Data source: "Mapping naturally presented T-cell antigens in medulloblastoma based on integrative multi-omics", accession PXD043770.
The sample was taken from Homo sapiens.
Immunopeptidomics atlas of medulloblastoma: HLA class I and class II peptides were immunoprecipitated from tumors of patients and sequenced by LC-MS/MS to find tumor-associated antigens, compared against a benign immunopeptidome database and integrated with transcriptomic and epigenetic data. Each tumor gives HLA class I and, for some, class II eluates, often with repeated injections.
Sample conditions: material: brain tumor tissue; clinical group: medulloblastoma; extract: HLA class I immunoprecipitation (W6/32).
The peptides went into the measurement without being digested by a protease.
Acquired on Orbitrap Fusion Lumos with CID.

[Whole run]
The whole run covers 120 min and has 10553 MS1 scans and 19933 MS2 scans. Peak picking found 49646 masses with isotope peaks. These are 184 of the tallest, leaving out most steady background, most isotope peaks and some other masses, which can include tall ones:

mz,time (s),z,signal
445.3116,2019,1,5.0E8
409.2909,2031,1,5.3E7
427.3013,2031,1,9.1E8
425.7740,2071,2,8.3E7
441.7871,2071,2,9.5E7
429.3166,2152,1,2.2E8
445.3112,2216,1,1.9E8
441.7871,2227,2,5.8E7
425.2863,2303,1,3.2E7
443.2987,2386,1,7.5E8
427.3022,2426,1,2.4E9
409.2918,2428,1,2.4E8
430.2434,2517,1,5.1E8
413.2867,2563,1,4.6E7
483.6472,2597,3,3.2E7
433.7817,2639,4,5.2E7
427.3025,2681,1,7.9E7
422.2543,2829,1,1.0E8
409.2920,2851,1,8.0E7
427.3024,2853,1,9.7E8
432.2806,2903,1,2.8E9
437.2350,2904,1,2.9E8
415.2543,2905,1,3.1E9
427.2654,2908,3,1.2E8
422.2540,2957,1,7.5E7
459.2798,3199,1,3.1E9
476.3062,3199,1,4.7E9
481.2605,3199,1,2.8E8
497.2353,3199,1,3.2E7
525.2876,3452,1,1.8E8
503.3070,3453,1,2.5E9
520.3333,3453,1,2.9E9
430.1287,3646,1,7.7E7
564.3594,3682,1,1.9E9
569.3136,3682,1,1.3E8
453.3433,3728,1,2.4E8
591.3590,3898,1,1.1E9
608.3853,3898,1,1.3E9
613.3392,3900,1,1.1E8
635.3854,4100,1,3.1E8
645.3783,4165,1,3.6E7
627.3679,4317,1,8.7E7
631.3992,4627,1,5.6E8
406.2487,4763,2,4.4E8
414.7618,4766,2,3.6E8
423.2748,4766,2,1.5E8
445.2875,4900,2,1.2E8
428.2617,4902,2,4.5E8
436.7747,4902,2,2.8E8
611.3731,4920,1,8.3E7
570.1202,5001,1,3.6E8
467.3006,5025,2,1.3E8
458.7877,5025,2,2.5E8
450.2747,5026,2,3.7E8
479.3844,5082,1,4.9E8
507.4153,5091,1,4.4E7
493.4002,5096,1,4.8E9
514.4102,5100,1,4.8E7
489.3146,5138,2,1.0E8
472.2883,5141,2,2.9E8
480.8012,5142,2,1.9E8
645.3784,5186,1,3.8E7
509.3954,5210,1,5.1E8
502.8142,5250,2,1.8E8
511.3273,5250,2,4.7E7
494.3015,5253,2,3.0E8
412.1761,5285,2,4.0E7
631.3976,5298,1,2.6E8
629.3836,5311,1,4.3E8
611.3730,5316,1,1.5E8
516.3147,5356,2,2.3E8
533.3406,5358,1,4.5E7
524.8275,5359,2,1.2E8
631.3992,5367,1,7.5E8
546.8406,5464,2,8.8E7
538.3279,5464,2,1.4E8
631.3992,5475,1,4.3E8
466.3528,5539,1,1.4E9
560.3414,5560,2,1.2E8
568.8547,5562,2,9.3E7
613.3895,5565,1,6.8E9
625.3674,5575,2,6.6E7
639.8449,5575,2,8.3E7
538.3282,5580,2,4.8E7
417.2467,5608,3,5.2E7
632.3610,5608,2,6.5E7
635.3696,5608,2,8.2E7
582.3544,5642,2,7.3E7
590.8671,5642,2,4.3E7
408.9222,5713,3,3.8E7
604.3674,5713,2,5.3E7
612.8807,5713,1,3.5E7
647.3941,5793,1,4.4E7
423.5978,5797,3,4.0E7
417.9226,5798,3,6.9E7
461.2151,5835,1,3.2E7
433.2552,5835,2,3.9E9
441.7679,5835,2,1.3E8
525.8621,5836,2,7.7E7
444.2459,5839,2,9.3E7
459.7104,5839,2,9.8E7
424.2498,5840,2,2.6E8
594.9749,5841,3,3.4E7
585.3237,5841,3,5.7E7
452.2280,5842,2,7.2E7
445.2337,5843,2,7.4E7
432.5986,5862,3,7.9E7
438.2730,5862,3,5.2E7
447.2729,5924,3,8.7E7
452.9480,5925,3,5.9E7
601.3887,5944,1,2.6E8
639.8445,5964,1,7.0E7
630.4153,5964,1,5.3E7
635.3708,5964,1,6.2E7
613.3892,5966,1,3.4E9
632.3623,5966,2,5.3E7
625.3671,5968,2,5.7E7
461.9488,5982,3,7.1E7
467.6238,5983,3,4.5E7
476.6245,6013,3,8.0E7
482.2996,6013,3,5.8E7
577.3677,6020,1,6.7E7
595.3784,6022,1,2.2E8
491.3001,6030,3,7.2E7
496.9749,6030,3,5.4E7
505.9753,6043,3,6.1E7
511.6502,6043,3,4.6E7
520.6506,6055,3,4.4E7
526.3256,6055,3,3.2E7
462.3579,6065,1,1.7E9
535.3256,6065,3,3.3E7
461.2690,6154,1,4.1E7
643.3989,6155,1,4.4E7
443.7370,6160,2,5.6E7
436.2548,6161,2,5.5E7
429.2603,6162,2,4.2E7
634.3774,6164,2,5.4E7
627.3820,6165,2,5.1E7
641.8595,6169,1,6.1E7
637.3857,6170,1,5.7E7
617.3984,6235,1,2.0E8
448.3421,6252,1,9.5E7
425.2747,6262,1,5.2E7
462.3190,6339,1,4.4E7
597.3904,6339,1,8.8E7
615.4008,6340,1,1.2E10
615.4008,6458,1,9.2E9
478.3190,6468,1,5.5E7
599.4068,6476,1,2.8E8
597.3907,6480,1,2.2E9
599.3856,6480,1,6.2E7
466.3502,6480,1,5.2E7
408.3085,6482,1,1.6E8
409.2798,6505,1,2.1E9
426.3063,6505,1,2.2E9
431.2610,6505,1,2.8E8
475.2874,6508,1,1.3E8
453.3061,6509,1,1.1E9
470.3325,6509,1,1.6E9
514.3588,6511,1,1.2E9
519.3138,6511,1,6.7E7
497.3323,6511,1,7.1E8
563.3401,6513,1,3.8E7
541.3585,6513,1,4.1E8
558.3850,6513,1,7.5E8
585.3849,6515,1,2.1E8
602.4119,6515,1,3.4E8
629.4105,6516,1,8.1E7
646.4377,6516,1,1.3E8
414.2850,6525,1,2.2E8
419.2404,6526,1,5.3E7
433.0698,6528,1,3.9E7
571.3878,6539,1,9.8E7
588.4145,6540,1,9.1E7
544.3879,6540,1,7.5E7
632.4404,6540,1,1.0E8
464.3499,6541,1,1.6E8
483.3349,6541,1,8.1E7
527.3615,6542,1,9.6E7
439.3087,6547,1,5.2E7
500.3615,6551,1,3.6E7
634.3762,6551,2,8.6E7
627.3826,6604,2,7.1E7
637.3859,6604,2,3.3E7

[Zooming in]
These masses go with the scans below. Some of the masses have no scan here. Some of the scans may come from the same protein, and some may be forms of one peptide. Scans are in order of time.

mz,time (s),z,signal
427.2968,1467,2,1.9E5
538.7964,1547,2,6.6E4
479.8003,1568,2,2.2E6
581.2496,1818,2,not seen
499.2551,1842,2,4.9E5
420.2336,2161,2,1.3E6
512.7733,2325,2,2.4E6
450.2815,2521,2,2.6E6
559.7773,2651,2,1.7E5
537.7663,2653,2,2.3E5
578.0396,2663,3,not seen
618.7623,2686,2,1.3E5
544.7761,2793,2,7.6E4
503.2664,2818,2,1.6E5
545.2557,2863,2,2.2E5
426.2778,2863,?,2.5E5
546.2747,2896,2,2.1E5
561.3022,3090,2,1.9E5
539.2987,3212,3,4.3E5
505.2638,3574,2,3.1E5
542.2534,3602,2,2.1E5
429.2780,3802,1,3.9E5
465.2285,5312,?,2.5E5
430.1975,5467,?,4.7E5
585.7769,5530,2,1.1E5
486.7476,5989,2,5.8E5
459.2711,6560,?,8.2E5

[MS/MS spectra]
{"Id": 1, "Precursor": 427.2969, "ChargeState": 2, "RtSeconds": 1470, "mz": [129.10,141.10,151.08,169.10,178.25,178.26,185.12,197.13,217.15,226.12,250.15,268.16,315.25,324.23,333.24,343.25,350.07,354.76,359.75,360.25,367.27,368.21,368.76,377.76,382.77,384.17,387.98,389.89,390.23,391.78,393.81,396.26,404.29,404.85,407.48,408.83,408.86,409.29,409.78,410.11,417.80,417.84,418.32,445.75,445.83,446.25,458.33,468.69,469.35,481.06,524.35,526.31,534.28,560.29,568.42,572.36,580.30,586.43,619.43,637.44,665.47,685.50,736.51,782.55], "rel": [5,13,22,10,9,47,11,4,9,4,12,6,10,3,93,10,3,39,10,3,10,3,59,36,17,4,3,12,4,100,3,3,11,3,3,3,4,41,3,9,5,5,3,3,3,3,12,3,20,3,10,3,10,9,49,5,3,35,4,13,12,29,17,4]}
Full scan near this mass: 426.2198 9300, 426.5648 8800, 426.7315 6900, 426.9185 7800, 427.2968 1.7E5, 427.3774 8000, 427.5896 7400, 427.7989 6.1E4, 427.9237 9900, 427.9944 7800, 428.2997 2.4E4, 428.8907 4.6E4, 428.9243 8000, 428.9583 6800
Peaks accounted for:
- a2, 141.10
- b2, 169.10
- y2, 217.15
- b3-H2O, 250.15
- b3, 268.16
- y6 2+, 343.25
- b7-H2O 2+, 359.75
- b7-NH3 2+, 360.25
- b7 2+, 368.76
- y7 2+, 391.78
- b4, 396.26
- y4, 458.33
- int. VKKL, 469.35
- b5, 524.35
- y5, 586.43
- b6-H2O, 619.43
- b6, 637.44
- int. PVKKLV, 665.47
- y6, 685.50
- b7, 736.51
- y7, 782.55
Call: APVKKLVV [0.99]

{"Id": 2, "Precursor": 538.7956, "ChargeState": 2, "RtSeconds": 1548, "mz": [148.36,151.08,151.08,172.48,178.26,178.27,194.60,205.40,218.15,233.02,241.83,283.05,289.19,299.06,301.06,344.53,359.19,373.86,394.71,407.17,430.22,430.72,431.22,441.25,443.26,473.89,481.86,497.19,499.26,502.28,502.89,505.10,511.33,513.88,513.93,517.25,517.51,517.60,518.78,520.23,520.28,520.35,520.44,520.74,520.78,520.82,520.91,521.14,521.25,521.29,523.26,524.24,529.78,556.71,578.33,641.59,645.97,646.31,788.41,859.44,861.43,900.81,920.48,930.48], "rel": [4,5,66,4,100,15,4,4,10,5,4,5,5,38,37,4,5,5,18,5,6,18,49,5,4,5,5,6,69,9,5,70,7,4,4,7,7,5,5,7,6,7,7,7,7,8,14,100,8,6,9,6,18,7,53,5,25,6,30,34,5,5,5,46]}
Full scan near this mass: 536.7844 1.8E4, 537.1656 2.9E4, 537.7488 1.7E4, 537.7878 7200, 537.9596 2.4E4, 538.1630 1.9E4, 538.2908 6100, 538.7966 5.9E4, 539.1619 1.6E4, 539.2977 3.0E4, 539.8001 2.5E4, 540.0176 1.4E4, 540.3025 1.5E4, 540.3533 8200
Peaks accounted for:
- y2, 218.15
- y3, 289.19
- b6 2+, 359.19
- b7 2+, 394.71
- b8 2+, 430.22
- b4, 499.26
- y6, 578.33
- b7, 788.41
- b8, 859.44
- y9, 920.48
- b9, 930.48
Call: RVQDAFAAAK [0.99]

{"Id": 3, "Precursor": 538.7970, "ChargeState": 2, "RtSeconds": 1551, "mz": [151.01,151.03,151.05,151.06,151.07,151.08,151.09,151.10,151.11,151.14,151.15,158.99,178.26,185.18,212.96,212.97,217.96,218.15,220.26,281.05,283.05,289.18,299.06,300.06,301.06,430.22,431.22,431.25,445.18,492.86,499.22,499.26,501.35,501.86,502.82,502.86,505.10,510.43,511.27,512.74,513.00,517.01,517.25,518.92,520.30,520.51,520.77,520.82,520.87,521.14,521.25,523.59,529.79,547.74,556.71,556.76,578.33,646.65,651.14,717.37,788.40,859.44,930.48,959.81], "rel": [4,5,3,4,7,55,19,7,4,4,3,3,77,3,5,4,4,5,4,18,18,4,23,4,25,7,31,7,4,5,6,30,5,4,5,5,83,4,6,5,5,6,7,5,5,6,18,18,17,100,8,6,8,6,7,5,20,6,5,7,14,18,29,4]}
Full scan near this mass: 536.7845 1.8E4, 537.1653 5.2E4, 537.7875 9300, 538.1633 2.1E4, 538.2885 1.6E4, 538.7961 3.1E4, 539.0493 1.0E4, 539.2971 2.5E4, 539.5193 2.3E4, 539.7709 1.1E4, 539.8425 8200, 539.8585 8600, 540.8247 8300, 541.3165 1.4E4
The same precursor as scan 2 and at about the same time. Recurring here: scan 2's b4, b7, b8, b8 2+, b9, y2, y3 and y6.
Peaks accounted for:
- y2, 218.15
- y3, 289.18
- b8 2+, 430.22
- b4, 499.26
- p-H2O 2+, 529.79
- y6, 578.33
- b6, 717.37
- b7, 788.40
- b8, 859.44
- b9, 930.48
Call: RVQDAFAAAK [0.99]

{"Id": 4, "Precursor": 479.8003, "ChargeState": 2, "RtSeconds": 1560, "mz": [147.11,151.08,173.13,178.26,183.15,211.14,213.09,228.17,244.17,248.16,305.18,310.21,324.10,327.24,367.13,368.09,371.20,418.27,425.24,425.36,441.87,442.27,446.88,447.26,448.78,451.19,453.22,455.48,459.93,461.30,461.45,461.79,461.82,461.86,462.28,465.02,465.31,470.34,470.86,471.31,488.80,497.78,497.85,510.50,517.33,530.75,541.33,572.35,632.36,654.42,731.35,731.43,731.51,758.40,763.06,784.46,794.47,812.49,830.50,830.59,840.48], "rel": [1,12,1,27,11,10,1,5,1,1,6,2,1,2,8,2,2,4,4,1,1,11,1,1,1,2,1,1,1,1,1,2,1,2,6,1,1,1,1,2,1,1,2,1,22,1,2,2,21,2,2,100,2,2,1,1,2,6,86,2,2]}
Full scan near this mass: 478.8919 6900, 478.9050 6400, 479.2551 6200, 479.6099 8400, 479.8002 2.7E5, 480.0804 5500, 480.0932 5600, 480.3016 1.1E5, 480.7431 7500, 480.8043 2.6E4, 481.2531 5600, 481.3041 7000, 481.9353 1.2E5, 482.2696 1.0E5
Peaks accounted for:
- y1, 147.11
- b2-NH3, 211.14
- b2, 228.17
- y2, 248.16
- y3, 305.18
- b3-NH3, 310.21
- b3, 327.24
- y4, 418.27
- b4-NH3, 425.24
- b4, 442.27
- y5, 517.33
- b5, 541.33
- y6, 632.36
- b6, 654.42
- y7, 731.43
- b8-H2O, 794.47
- b8, 812.49
- y8, 830.50
Call: KVVDVIGTK [0.99]

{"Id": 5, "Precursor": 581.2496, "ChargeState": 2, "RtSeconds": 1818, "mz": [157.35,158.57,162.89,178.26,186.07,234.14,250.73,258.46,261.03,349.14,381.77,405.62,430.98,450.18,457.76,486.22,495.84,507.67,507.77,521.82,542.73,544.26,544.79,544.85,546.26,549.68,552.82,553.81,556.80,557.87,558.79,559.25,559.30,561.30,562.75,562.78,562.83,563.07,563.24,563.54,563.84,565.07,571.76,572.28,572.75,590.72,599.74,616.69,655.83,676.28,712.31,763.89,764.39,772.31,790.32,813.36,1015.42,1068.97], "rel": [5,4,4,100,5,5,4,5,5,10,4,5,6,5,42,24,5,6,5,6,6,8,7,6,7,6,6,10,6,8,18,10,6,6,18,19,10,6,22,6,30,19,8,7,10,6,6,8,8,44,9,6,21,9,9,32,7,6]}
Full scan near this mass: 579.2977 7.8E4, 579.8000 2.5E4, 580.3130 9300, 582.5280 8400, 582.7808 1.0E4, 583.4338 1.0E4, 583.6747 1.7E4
Peaks accounted for:
- y3, 349.14
- y4, 450.18
- b4, 486.22
- y6, 676.28
- b6, 712.31
- y7-H2O, 772.31
- y7, 790.32
- b7, 813.36
- b9, 1015.42
Call: EIENPETSDQ [0.99]

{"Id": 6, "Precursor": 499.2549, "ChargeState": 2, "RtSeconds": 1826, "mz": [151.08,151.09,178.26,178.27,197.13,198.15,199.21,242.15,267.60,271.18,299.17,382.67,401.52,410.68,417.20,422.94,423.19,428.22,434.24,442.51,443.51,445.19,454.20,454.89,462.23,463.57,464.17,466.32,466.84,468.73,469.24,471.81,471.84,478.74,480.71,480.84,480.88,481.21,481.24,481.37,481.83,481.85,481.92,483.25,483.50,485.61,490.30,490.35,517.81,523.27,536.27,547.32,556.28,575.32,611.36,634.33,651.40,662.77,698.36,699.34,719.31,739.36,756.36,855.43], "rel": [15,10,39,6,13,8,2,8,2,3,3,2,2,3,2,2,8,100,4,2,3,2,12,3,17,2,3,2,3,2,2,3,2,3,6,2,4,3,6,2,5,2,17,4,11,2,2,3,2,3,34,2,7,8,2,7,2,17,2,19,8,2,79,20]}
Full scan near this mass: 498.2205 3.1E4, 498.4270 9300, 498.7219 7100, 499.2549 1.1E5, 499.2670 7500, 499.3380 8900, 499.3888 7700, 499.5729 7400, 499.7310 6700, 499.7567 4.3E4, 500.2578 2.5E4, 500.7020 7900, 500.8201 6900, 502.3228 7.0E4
Peaks accounted for:
- b3, 242.15
- a4, 271.18
- b4, 299.17
- y3, 423.19
- y7 2+, 428.22
- a5, 434.24
- b5, 462.23
- y4, 536.27
- b6, 575.32
- y5, 699.34
- y6, 756.36
- y7, 855.43
Call: AAVGYIM(+15.99)EK [0.99]

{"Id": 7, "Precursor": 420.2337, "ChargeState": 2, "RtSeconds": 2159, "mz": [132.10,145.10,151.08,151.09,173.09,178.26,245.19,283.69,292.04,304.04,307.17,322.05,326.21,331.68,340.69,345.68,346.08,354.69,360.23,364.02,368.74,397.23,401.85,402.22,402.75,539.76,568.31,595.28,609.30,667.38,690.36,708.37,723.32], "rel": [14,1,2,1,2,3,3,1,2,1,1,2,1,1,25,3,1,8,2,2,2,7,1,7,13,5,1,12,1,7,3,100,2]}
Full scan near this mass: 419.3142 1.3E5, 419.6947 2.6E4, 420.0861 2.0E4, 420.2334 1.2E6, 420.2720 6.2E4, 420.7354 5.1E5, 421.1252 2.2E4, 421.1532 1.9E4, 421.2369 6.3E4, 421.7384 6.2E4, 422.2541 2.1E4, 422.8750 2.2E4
Peaks accounted for:
- y1, 132.10
- a2, 145.10
- b2, 173.09
- y2, 245.19
- b7-H2O 2+, 345.68
- b7 2+, 354.69
- y5, 568.31
- b6, 595.28
- y6, 667.38
- b7-H2O, 690.36
- b7, 708.37
Call: TAVHDAIL [0.85]

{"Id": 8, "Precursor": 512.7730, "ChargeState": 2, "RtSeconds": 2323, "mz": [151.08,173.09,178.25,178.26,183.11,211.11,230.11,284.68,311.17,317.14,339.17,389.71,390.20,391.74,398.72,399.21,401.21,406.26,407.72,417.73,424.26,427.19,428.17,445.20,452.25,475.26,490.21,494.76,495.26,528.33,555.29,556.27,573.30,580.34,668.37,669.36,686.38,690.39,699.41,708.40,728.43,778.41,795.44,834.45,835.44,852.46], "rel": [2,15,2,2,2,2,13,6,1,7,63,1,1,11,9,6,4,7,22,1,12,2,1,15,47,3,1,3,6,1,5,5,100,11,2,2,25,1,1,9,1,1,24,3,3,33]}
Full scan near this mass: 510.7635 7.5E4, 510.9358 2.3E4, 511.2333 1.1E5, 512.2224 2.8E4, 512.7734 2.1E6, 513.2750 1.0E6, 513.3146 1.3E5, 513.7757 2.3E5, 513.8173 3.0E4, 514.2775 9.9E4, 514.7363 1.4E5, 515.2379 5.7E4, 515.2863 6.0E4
Peaks accounted for: none
Call: unassigned

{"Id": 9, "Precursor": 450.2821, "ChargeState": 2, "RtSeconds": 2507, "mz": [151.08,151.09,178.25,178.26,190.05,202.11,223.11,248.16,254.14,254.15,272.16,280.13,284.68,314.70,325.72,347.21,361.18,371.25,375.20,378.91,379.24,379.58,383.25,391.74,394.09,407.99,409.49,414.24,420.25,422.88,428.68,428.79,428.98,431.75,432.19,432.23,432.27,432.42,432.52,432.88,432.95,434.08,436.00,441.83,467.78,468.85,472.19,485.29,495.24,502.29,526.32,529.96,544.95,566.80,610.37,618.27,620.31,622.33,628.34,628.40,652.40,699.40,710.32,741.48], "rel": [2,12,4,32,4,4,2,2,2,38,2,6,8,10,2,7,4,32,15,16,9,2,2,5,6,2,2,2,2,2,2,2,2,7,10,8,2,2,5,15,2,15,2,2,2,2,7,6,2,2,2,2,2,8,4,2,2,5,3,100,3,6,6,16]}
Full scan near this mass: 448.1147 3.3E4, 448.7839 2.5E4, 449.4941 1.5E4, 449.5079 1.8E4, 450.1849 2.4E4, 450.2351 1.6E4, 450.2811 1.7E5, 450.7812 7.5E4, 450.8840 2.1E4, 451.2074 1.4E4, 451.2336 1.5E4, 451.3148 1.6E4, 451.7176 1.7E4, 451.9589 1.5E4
Peaks accounted for:
- y2, 248.16
- b3-H2O, 254.15
- b3, 272.16
- y6 2+, 314.70
- y7 2+, 371.25
- y6, 628.40
- b7, 652.40
- y7, 741.48
Call: ASLPLAVTK [0.90]

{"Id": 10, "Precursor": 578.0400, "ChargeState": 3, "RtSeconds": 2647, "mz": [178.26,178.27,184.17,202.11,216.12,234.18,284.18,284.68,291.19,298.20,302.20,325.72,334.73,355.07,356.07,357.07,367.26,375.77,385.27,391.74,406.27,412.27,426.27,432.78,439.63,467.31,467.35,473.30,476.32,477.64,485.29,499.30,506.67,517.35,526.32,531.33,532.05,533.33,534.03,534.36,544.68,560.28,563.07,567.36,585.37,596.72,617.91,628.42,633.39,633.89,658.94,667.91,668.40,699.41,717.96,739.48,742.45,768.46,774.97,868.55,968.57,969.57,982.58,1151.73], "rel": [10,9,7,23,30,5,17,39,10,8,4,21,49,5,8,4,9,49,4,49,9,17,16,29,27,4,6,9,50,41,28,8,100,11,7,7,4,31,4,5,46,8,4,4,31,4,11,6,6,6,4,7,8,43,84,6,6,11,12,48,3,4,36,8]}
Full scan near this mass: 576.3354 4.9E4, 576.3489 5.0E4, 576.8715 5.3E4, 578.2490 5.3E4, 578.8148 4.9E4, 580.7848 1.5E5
Peaks accounted for: none
Call: unidentified

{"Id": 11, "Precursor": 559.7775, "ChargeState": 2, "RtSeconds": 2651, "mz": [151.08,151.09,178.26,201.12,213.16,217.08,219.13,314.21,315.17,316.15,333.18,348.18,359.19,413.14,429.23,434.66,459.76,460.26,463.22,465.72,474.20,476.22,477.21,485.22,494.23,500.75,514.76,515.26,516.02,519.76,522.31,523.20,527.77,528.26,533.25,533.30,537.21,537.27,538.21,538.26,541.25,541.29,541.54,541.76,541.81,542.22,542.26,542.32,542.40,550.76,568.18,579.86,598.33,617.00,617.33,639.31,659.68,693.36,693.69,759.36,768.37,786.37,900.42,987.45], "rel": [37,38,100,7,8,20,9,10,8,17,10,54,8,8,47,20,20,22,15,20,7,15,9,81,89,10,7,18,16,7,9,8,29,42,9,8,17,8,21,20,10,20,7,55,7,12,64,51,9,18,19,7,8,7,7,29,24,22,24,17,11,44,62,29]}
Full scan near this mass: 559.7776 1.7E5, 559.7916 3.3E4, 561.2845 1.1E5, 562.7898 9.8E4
Peaks accounted for:
- y2-H2O, 201.12
- y2, 219.13
- y3-H2O, 315.17
- y3-NH3, 316.15
- y3, 333.18
- y4-NH3, 463.22
- y8-H2O 2+, 465.72
- b9-H2O 2+, 485.22
- b9 2+, 494.23
- b5, 538.26
- p-H2O 2+, 550.76
- b6, 639.31
- b7-H2O, 768.37
- b7, 786.37
- b8, 900.42
- b9, 987.45
Call: GIHETTFNSI [0.99]

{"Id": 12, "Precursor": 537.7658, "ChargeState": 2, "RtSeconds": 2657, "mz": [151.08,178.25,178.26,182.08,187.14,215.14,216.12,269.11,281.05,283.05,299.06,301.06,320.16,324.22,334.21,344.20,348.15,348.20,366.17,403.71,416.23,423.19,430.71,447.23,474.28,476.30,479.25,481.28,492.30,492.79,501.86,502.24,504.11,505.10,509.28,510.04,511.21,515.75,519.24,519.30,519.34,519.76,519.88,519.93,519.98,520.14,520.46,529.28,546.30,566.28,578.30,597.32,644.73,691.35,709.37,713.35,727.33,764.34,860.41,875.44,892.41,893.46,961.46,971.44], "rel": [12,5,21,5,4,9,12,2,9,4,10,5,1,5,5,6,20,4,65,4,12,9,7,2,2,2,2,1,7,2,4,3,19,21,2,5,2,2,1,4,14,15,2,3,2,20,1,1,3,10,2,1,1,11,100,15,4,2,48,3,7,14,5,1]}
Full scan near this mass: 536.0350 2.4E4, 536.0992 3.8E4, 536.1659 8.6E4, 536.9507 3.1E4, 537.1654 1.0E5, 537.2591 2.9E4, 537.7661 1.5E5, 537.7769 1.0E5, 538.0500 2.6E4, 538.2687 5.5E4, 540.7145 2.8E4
Peaks accounted for:
- y1, 182.08
- y2, 269.11
- y3-H2O, 348.15
- b3, 348.20
- y3, 366.17
- b7 2+, 403.71
- b8 2+, 447.23
- y4-H2O, 511.21
- b5, 546.30
- b6-H2O, 691.35
- b6, 709.37
- y6, 727.33
- b8-H2O, 875.44
- b8, 893.46
Call: HPIPTYPSY [0.99]

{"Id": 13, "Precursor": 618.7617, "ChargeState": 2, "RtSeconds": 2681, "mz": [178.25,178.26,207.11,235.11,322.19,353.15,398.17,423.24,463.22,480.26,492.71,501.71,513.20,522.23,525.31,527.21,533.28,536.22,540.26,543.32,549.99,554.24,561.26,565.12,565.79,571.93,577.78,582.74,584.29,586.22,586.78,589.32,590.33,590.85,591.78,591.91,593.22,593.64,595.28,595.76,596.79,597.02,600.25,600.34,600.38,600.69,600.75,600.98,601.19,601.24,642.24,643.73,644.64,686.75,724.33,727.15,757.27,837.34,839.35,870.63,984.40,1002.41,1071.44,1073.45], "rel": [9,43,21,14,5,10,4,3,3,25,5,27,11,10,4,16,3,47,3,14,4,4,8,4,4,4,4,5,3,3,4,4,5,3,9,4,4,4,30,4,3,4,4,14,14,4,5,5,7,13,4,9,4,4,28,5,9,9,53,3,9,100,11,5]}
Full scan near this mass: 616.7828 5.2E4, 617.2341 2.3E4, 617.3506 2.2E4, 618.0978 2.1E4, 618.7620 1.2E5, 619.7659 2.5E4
Peaks accounted for:
- a2, 207.11
- b2, 235.11
- y2, 322.19
- b3, 398.17
- y3, 423.24
- y4, 480.26
- y8-H2O 2+, 492.71
- y8 2+, 501.71
- b4, 513.20
- b9-H2O 2+, 527.21
- b9 2+, 536.22
- y5, 595.28
- b5, 642.24
- y6, 724.33
- b6, 757.27
- y7, 839.35
- y8-H2O, 984.40
- y8, 1002.41
- b9, 1071.44
- y9, 1073.45
Call: YAYDEDGTRF [0.99]

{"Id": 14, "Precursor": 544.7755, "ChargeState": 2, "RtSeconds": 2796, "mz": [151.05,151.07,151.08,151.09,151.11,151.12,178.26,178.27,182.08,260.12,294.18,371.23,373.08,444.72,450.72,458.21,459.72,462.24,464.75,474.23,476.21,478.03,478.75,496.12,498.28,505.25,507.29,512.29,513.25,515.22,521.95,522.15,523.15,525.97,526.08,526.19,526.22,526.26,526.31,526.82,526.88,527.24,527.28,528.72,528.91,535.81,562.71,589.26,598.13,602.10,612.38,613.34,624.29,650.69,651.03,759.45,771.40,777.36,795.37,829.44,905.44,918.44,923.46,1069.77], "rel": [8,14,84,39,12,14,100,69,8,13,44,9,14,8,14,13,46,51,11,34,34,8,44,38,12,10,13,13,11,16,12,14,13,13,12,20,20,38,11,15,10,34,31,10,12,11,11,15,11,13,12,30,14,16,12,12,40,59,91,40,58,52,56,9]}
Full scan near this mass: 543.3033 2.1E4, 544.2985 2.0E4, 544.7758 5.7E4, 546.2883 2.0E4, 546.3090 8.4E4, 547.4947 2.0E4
Peaks accounted for:
- int. SAT, 260.12
- y2, 294.18
- y8-H2O 2+, 450.72
- b5-H2O, 458.21
- y8 2+, 459.72
- b9 2+, 462.24
- b5, 476.21
- y4, 512.29
- y5, 613.34
- y7, 771.40
- b8-H2O, 777.36
- b8, 795.37
- y8, 918.44
- b9, 923.46
Call: AVM(+15.99)SATFAKF [0.99]

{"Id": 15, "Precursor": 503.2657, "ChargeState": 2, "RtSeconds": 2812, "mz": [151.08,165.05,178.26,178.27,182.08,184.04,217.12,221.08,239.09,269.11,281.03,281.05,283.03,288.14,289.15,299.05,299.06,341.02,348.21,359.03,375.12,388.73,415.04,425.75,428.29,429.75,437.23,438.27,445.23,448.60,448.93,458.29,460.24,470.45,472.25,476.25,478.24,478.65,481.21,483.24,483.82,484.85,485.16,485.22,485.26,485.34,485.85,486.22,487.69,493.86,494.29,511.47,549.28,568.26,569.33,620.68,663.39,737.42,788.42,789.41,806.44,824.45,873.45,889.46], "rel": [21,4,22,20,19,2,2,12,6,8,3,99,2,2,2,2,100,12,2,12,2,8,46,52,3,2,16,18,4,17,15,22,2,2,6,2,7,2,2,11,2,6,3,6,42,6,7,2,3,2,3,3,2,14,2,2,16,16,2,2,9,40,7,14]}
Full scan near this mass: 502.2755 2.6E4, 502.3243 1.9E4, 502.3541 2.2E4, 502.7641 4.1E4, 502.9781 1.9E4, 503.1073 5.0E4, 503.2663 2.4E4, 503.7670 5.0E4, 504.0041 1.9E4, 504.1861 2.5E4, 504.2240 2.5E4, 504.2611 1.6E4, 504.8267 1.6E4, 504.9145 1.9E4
Peaks accounted for:
- y1, 182.08
- y2, 269.11
- b4, 438.27
- y5, 568.26
- b7, 737.42
- b8-H2O, 806.44
- b8, 824.45
Call: IPVQPTTSY [0.90]

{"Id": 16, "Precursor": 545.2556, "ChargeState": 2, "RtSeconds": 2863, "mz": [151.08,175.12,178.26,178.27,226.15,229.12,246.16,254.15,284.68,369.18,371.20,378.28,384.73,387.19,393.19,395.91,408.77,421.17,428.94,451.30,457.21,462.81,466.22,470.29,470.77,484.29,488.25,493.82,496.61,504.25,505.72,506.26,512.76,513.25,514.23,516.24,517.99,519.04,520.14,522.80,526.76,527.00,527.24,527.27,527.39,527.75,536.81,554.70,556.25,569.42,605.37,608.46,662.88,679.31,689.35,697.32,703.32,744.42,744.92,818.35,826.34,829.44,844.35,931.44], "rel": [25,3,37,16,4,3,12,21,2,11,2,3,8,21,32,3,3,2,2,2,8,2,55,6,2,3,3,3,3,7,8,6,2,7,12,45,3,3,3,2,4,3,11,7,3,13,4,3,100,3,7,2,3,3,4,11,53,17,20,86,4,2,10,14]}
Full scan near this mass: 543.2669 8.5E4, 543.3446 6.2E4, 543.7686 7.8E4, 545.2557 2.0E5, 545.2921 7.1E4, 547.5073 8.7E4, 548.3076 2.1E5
Peaks accounted for:
- y1, 175.12
- int. LD, 229.12
- y2, 246.16
- b3-H2O, 254.15
- b4-H2O, 369.18
- b4, 387.19
- y3, 393.19
- y7-H2O 2+, 457.21
- y7 2+, 466.22
- p-CH4SO 2+, 513.25
- b5-H2O, 516.24
- y4, 556.25
- b6-H2O, 679.31
- b6, 697.32
- y5, 703.32
- y6, 818.35
- b7-H2O, 826.34
- b7, 844.35
- y7, 931.44
Call: GTLDFYM(+15.99)AR [0.99]

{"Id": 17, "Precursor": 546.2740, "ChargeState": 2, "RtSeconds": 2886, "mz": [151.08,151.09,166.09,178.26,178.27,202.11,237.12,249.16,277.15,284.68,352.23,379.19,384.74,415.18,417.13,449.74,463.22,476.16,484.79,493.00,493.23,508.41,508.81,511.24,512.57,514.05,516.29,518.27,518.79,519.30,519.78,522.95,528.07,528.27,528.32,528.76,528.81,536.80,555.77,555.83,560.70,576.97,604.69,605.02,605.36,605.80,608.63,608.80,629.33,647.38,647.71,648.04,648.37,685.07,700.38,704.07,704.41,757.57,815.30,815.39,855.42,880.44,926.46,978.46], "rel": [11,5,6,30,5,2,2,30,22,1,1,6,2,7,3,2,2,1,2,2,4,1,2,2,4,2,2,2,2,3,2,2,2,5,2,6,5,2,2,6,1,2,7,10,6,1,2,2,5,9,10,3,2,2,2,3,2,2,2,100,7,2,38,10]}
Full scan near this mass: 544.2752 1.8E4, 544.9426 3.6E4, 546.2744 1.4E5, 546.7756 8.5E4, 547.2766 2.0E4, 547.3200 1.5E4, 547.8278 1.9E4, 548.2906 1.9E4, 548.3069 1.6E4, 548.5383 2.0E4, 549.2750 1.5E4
Peaks accounted for:
- y1, 166.09
- y2, 237.12
- a2, 249.16
- b2, 277.15
- b4, 463.22
- y5, 629.33
- y7, 815.39
- b7, 855.42
- b8, 926.46
- y8, 978.46
Call: IYGEKTYAF [0.99]

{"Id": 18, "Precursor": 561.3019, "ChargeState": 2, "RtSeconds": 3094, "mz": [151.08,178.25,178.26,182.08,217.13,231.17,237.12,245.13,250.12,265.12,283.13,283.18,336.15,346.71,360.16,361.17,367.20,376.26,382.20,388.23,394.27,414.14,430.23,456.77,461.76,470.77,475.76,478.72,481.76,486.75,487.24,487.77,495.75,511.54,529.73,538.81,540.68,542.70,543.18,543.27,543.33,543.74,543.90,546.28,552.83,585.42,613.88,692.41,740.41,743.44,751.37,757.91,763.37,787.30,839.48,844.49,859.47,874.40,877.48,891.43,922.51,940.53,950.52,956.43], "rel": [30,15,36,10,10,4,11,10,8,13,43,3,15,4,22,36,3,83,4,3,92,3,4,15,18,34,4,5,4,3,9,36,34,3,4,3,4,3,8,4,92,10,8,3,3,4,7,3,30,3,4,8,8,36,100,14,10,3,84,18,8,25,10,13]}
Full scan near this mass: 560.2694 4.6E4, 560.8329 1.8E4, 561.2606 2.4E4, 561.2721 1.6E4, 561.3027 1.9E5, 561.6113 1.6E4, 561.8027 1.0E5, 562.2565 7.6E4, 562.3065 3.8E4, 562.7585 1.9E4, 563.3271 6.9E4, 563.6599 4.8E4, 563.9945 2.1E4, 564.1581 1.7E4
Peaks accounted for:
- y1, 182.08
- a2, 217.13
- b2, 245.13
- y2-H2O, 265.12
- y2, 283.13
- y3, 382.20
- y7-H2O 2+, 430.23
- b8-H2O 2+, 461.76
- b8 2+, 470.77
- y8 2+, 487.77
- int. PPREIV, 692.41
- b6, 740.41
- b7, 839.48
- y7-H2O, 859.47
- y7, 877.48
- b8-H2O, 922.51
- b8, 940.53
Call: FPPREIVTY [0.99]

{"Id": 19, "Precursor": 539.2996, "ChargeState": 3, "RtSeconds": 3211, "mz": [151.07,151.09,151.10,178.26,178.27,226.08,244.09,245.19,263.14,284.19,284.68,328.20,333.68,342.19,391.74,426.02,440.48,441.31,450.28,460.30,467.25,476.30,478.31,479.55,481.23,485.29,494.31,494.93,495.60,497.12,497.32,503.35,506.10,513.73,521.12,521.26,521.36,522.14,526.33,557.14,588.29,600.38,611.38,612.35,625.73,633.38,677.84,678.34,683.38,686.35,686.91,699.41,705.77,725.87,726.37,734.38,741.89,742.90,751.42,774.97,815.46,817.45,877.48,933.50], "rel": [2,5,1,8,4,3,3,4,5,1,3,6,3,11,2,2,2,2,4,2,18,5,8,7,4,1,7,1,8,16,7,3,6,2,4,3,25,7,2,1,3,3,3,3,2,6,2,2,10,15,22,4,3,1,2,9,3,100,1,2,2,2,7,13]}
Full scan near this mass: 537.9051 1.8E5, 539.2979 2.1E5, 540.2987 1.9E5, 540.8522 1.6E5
Peaks accounted for:
- b2-H2O, 226.08
- b2, 244.09
- y2, 245.19
- b6-NH3 2+, 333.68
- b6 2+, 342.19
- y4, 441.31
- y8 2+, 467.25
- b10 2+, 588.29
- b5, 612.35
- b12-NH3 2+, 677.84
- b12-NH3 2+ M+1, 678.34
- b6, 683.38
- b12 2+, 686.35
- b13-NH3 2+, 734.38
- b13 2+, 742.90
- y13 2+, 751.42
- y8, 933.50
Call: NELRVAPEEHPVLL [0.90]

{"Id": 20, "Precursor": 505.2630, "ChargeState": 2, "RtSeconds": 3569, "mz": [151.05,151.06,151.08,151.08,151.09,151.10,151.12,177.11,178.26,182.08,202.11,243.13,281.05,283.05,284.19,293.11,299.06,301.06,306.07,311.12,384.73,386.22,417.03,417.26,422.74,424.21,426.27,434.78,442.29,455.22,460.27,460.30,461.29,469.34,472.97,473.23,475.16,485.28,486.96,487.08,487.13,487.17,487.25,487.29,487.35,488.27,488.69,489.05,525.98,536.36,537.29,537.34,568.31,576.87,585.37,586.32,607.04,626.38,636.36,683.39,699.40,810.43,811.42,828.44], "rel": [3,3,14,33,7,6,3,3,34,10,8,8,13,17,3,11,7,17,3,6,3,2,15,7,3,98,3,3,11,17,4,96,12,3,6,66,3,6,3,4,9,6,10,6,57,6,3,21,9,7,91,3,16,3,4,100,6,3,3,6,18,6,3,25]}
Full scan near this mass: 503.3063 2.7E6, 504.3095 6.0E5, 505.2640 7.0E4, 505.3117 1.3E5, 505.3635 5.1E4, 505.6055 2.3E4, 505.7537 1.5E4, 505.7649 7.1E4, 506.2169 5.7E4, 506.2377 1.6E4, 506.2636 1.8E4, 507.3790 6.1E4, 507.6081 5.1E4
Peaks accounted for:
- y1, 182.08
- int. LE, 243.13
- y2-H2O, 293.11
- y2, 311.12
- y3, 424.21
- b5-H2O, 455.22
- b5, 473.23
- y4, 537.29
- b6-H2O, 568.31
- b6, 586.32
- y5, 636.36
- b7, 699.40
- b8-H2O, 810.43
- b8-NH3, 811.42
- b8, 828.44
Call: GTNTVILEY [0.99]

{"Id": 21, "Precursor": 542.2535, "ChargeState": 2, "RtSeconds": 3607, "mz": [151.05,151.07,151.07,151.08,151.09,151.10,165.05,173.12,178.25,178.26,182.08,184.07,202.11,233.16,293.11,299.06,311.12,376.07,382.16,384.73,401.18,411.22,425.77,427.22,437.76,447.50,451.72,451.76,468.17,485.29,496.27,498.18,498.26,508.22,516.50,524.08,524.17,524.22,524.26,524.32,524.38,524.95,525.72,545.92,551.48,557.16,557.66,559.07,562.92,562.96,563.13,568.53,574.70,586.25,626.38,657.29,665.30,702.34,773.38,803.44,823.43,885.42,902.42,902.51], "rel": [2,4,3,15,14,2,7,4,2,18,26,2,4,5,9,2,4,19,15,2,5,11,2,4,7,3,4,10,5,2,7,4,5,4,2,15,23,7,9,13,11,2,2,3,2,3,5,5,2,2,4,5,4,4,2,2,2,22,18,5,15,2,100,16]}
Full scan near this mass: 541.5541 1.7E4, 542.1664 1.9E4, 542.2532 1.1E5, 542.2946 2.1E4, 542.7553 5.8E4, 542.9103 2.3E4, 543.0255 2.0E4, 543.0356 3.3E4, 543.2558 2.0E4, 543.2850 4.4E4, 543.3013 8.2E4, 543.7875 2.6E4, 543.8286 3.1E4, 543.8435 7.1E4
Peaks accounted for:
- y1, 182.08
- y2-H2O, 293.11
- y2, 311.12
- y3, 382.16
- b4, 427.22
- b5, 498.26
- y5, 586.25
- y6, 657.29
- b7, 702.34
- b8, 773.38
- b9, 902.42
Call: LPSEAGFAEY [0.99]

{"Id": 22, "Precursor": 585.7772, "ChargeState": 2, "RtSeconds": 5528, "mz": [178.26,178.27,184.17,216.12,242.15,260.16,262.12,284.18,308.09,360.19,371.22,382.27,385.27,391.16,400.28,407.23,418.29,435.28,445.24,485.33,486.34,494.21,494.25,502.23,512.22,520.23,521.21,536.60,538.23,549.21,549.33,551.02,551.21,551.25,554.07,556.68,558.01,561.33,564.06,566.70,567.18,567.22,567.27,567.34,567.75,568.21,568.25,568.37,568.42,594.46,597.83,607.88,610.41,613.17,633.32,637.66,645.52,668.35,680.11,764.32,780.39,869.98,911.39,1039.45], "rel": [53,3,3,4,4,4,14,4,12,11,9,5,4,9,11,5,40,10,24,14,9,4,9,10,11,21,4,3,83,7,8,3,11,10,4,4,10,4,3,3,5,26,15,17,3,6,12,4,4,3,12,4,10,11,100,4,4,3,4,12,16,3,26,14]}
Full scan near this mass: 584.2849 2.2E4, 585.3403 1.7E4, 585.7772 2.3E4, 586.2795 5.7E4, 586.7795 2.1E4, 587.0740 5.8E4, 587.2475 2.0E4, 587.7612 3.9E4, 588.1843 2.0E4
Peaks accounted for:
- y2-H2O, 242.15
- y2, 260.16
- b2, 262.12
- b3, 391.16
- y3, 407.23
- int. PEFQ, 502.23
- b4, 538.23
- y5, 633.32
- b6, 764.32
- y6, 780.39
- b7, 911.39
- b8, 1039.45
Call: NFEFPEFQL [0.99]

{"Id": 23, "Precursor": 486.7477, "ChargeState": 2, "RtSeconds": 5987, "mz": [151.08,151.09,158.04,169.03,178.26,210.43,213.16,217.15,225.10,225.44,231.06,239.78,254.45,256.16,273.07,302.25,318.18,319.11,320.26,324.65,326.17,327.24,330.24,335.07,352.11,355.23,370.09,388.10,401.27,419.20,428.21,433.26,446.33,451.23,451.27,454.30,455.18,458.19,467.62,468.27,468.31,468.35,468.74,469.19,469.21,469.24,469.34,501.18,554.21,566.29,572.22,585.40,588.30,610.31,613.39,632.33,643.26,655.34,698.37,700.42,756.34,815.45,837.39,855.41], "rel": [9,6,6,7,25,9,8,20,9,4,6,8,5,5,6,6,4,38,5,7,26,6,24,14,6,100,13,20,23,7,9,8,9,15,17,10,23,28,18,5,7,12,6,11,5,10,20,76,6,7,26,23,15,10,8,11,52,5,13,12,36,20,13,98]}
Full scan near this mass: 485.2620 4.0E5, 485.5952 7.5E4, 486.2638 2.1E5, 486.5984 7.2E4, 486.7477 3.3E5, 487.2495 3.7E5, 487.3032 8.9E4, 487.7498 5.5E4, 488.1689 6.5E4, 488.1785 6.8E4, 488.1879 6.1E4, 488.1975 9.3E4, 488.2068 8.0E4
Peaks accounted for:
- b1, 158.04
- int. LV, 213.16
- y2, 217.15
- int. DD, 231.06
- int. IAA, 256.16
- b2, 273.07
- y3, 330.24
- int. AALV, 355.23
- b3-H2O, 370.09
- b3, 388.10
- y4, 401.27
- b4, 501.18
- b5-H2O, 554.21
- b5, 572.22
- y6, 585.40
- b6, 643.26
- y7, 700.42
- b7, 756.34
- y8, 815.45
- b8-H2O, 837.39
- b8, 855.41
Call: (+42.01)-DDDIAALVV [0.99]

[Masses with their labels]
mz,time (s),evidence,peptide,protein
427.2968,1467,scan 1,APVKKLVV,RPL22
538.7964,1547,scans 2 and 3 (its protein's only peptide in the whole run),RVQDAFAAAK,SLC7A5 (rests on one peptide)
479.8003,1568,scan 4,KVVDVIGTK,PRKAR2B
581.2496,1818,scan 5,EIENPETSDQ,GYPA
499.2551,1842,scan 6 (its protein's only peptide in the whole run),AAVGYIM(+15.99)EK,EIF2B1 (rests on one peptide)
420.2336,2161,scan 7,TAVHDAIL,RPS7
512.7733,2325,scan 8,not assigned,-
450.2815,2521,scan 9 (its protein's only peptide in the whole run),ASLPLAVTK,NBEAL2 (rests on one peptide)
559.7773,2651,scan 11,GIHETTFNSI,ACTB (or a close relative)
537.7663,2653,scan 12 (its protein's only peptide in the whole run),HPIPTYPSY,GATA2 (rests on one peptide)
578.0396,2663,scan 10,not assigned,-
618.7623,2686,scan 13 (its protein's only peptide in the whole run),YAYDEDGTRF,TRPC3 (or a close relative) (rests on one peptide)
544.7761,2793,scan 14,AVM(+15.99)SATFAKF,DYNC1I2
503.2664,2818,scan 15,IPVQPTTSY,DICER1
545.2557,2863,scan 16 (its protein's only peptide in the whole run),GTLDFYM(+15.99)AR,HMG20B (rests on one peptide)
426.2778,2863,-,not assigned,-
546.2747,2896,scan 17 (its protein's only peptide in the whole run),IYGEKTYAF,SERPINB10 (rests on one peptide)
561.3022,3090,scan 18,FPPREIVTY,DYNC1I2
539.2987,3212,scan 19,NELRVAPEEHPVLL,ACTB (or a close relative)
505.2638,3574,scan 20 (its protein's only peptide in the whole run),GTNTVILEY,C2orf88 (rests on one peptide)
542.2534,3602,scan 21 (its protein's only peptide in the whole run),LPSEAGFAEY,TST (rests on one peptide)
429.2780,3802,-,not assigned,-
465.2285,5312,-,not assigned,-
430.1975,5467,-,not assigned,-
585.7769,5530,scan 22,NFEFPEFQL,RPS7
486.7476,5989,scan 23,(+42.01)-DDDIAALVV,ACTB
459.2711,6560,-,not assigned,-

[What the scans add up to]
- Scans 7 and 22: 2 peptides of Small ribosomal subunit protein eS7 (RPS7, P62081). These scans cover residues 123-130 and 186-194 of its 194 residues.
- Scans 11, 19 and 23: 3 peptides of Actin, cytoplasmic 1 (ACTB, P60709). These scans cover residues 2-10, 92-105 and 273-282 of its 375 residues. 2 of the peptides could also come from a close relative.
- Scans 14 and 18: 2 peptides of Cytoplasmic dynein 1 intermediate chain 2 (DYNC1I2, Q13409). These scans cover residues 148-156 and 334-343 of its 638 residues.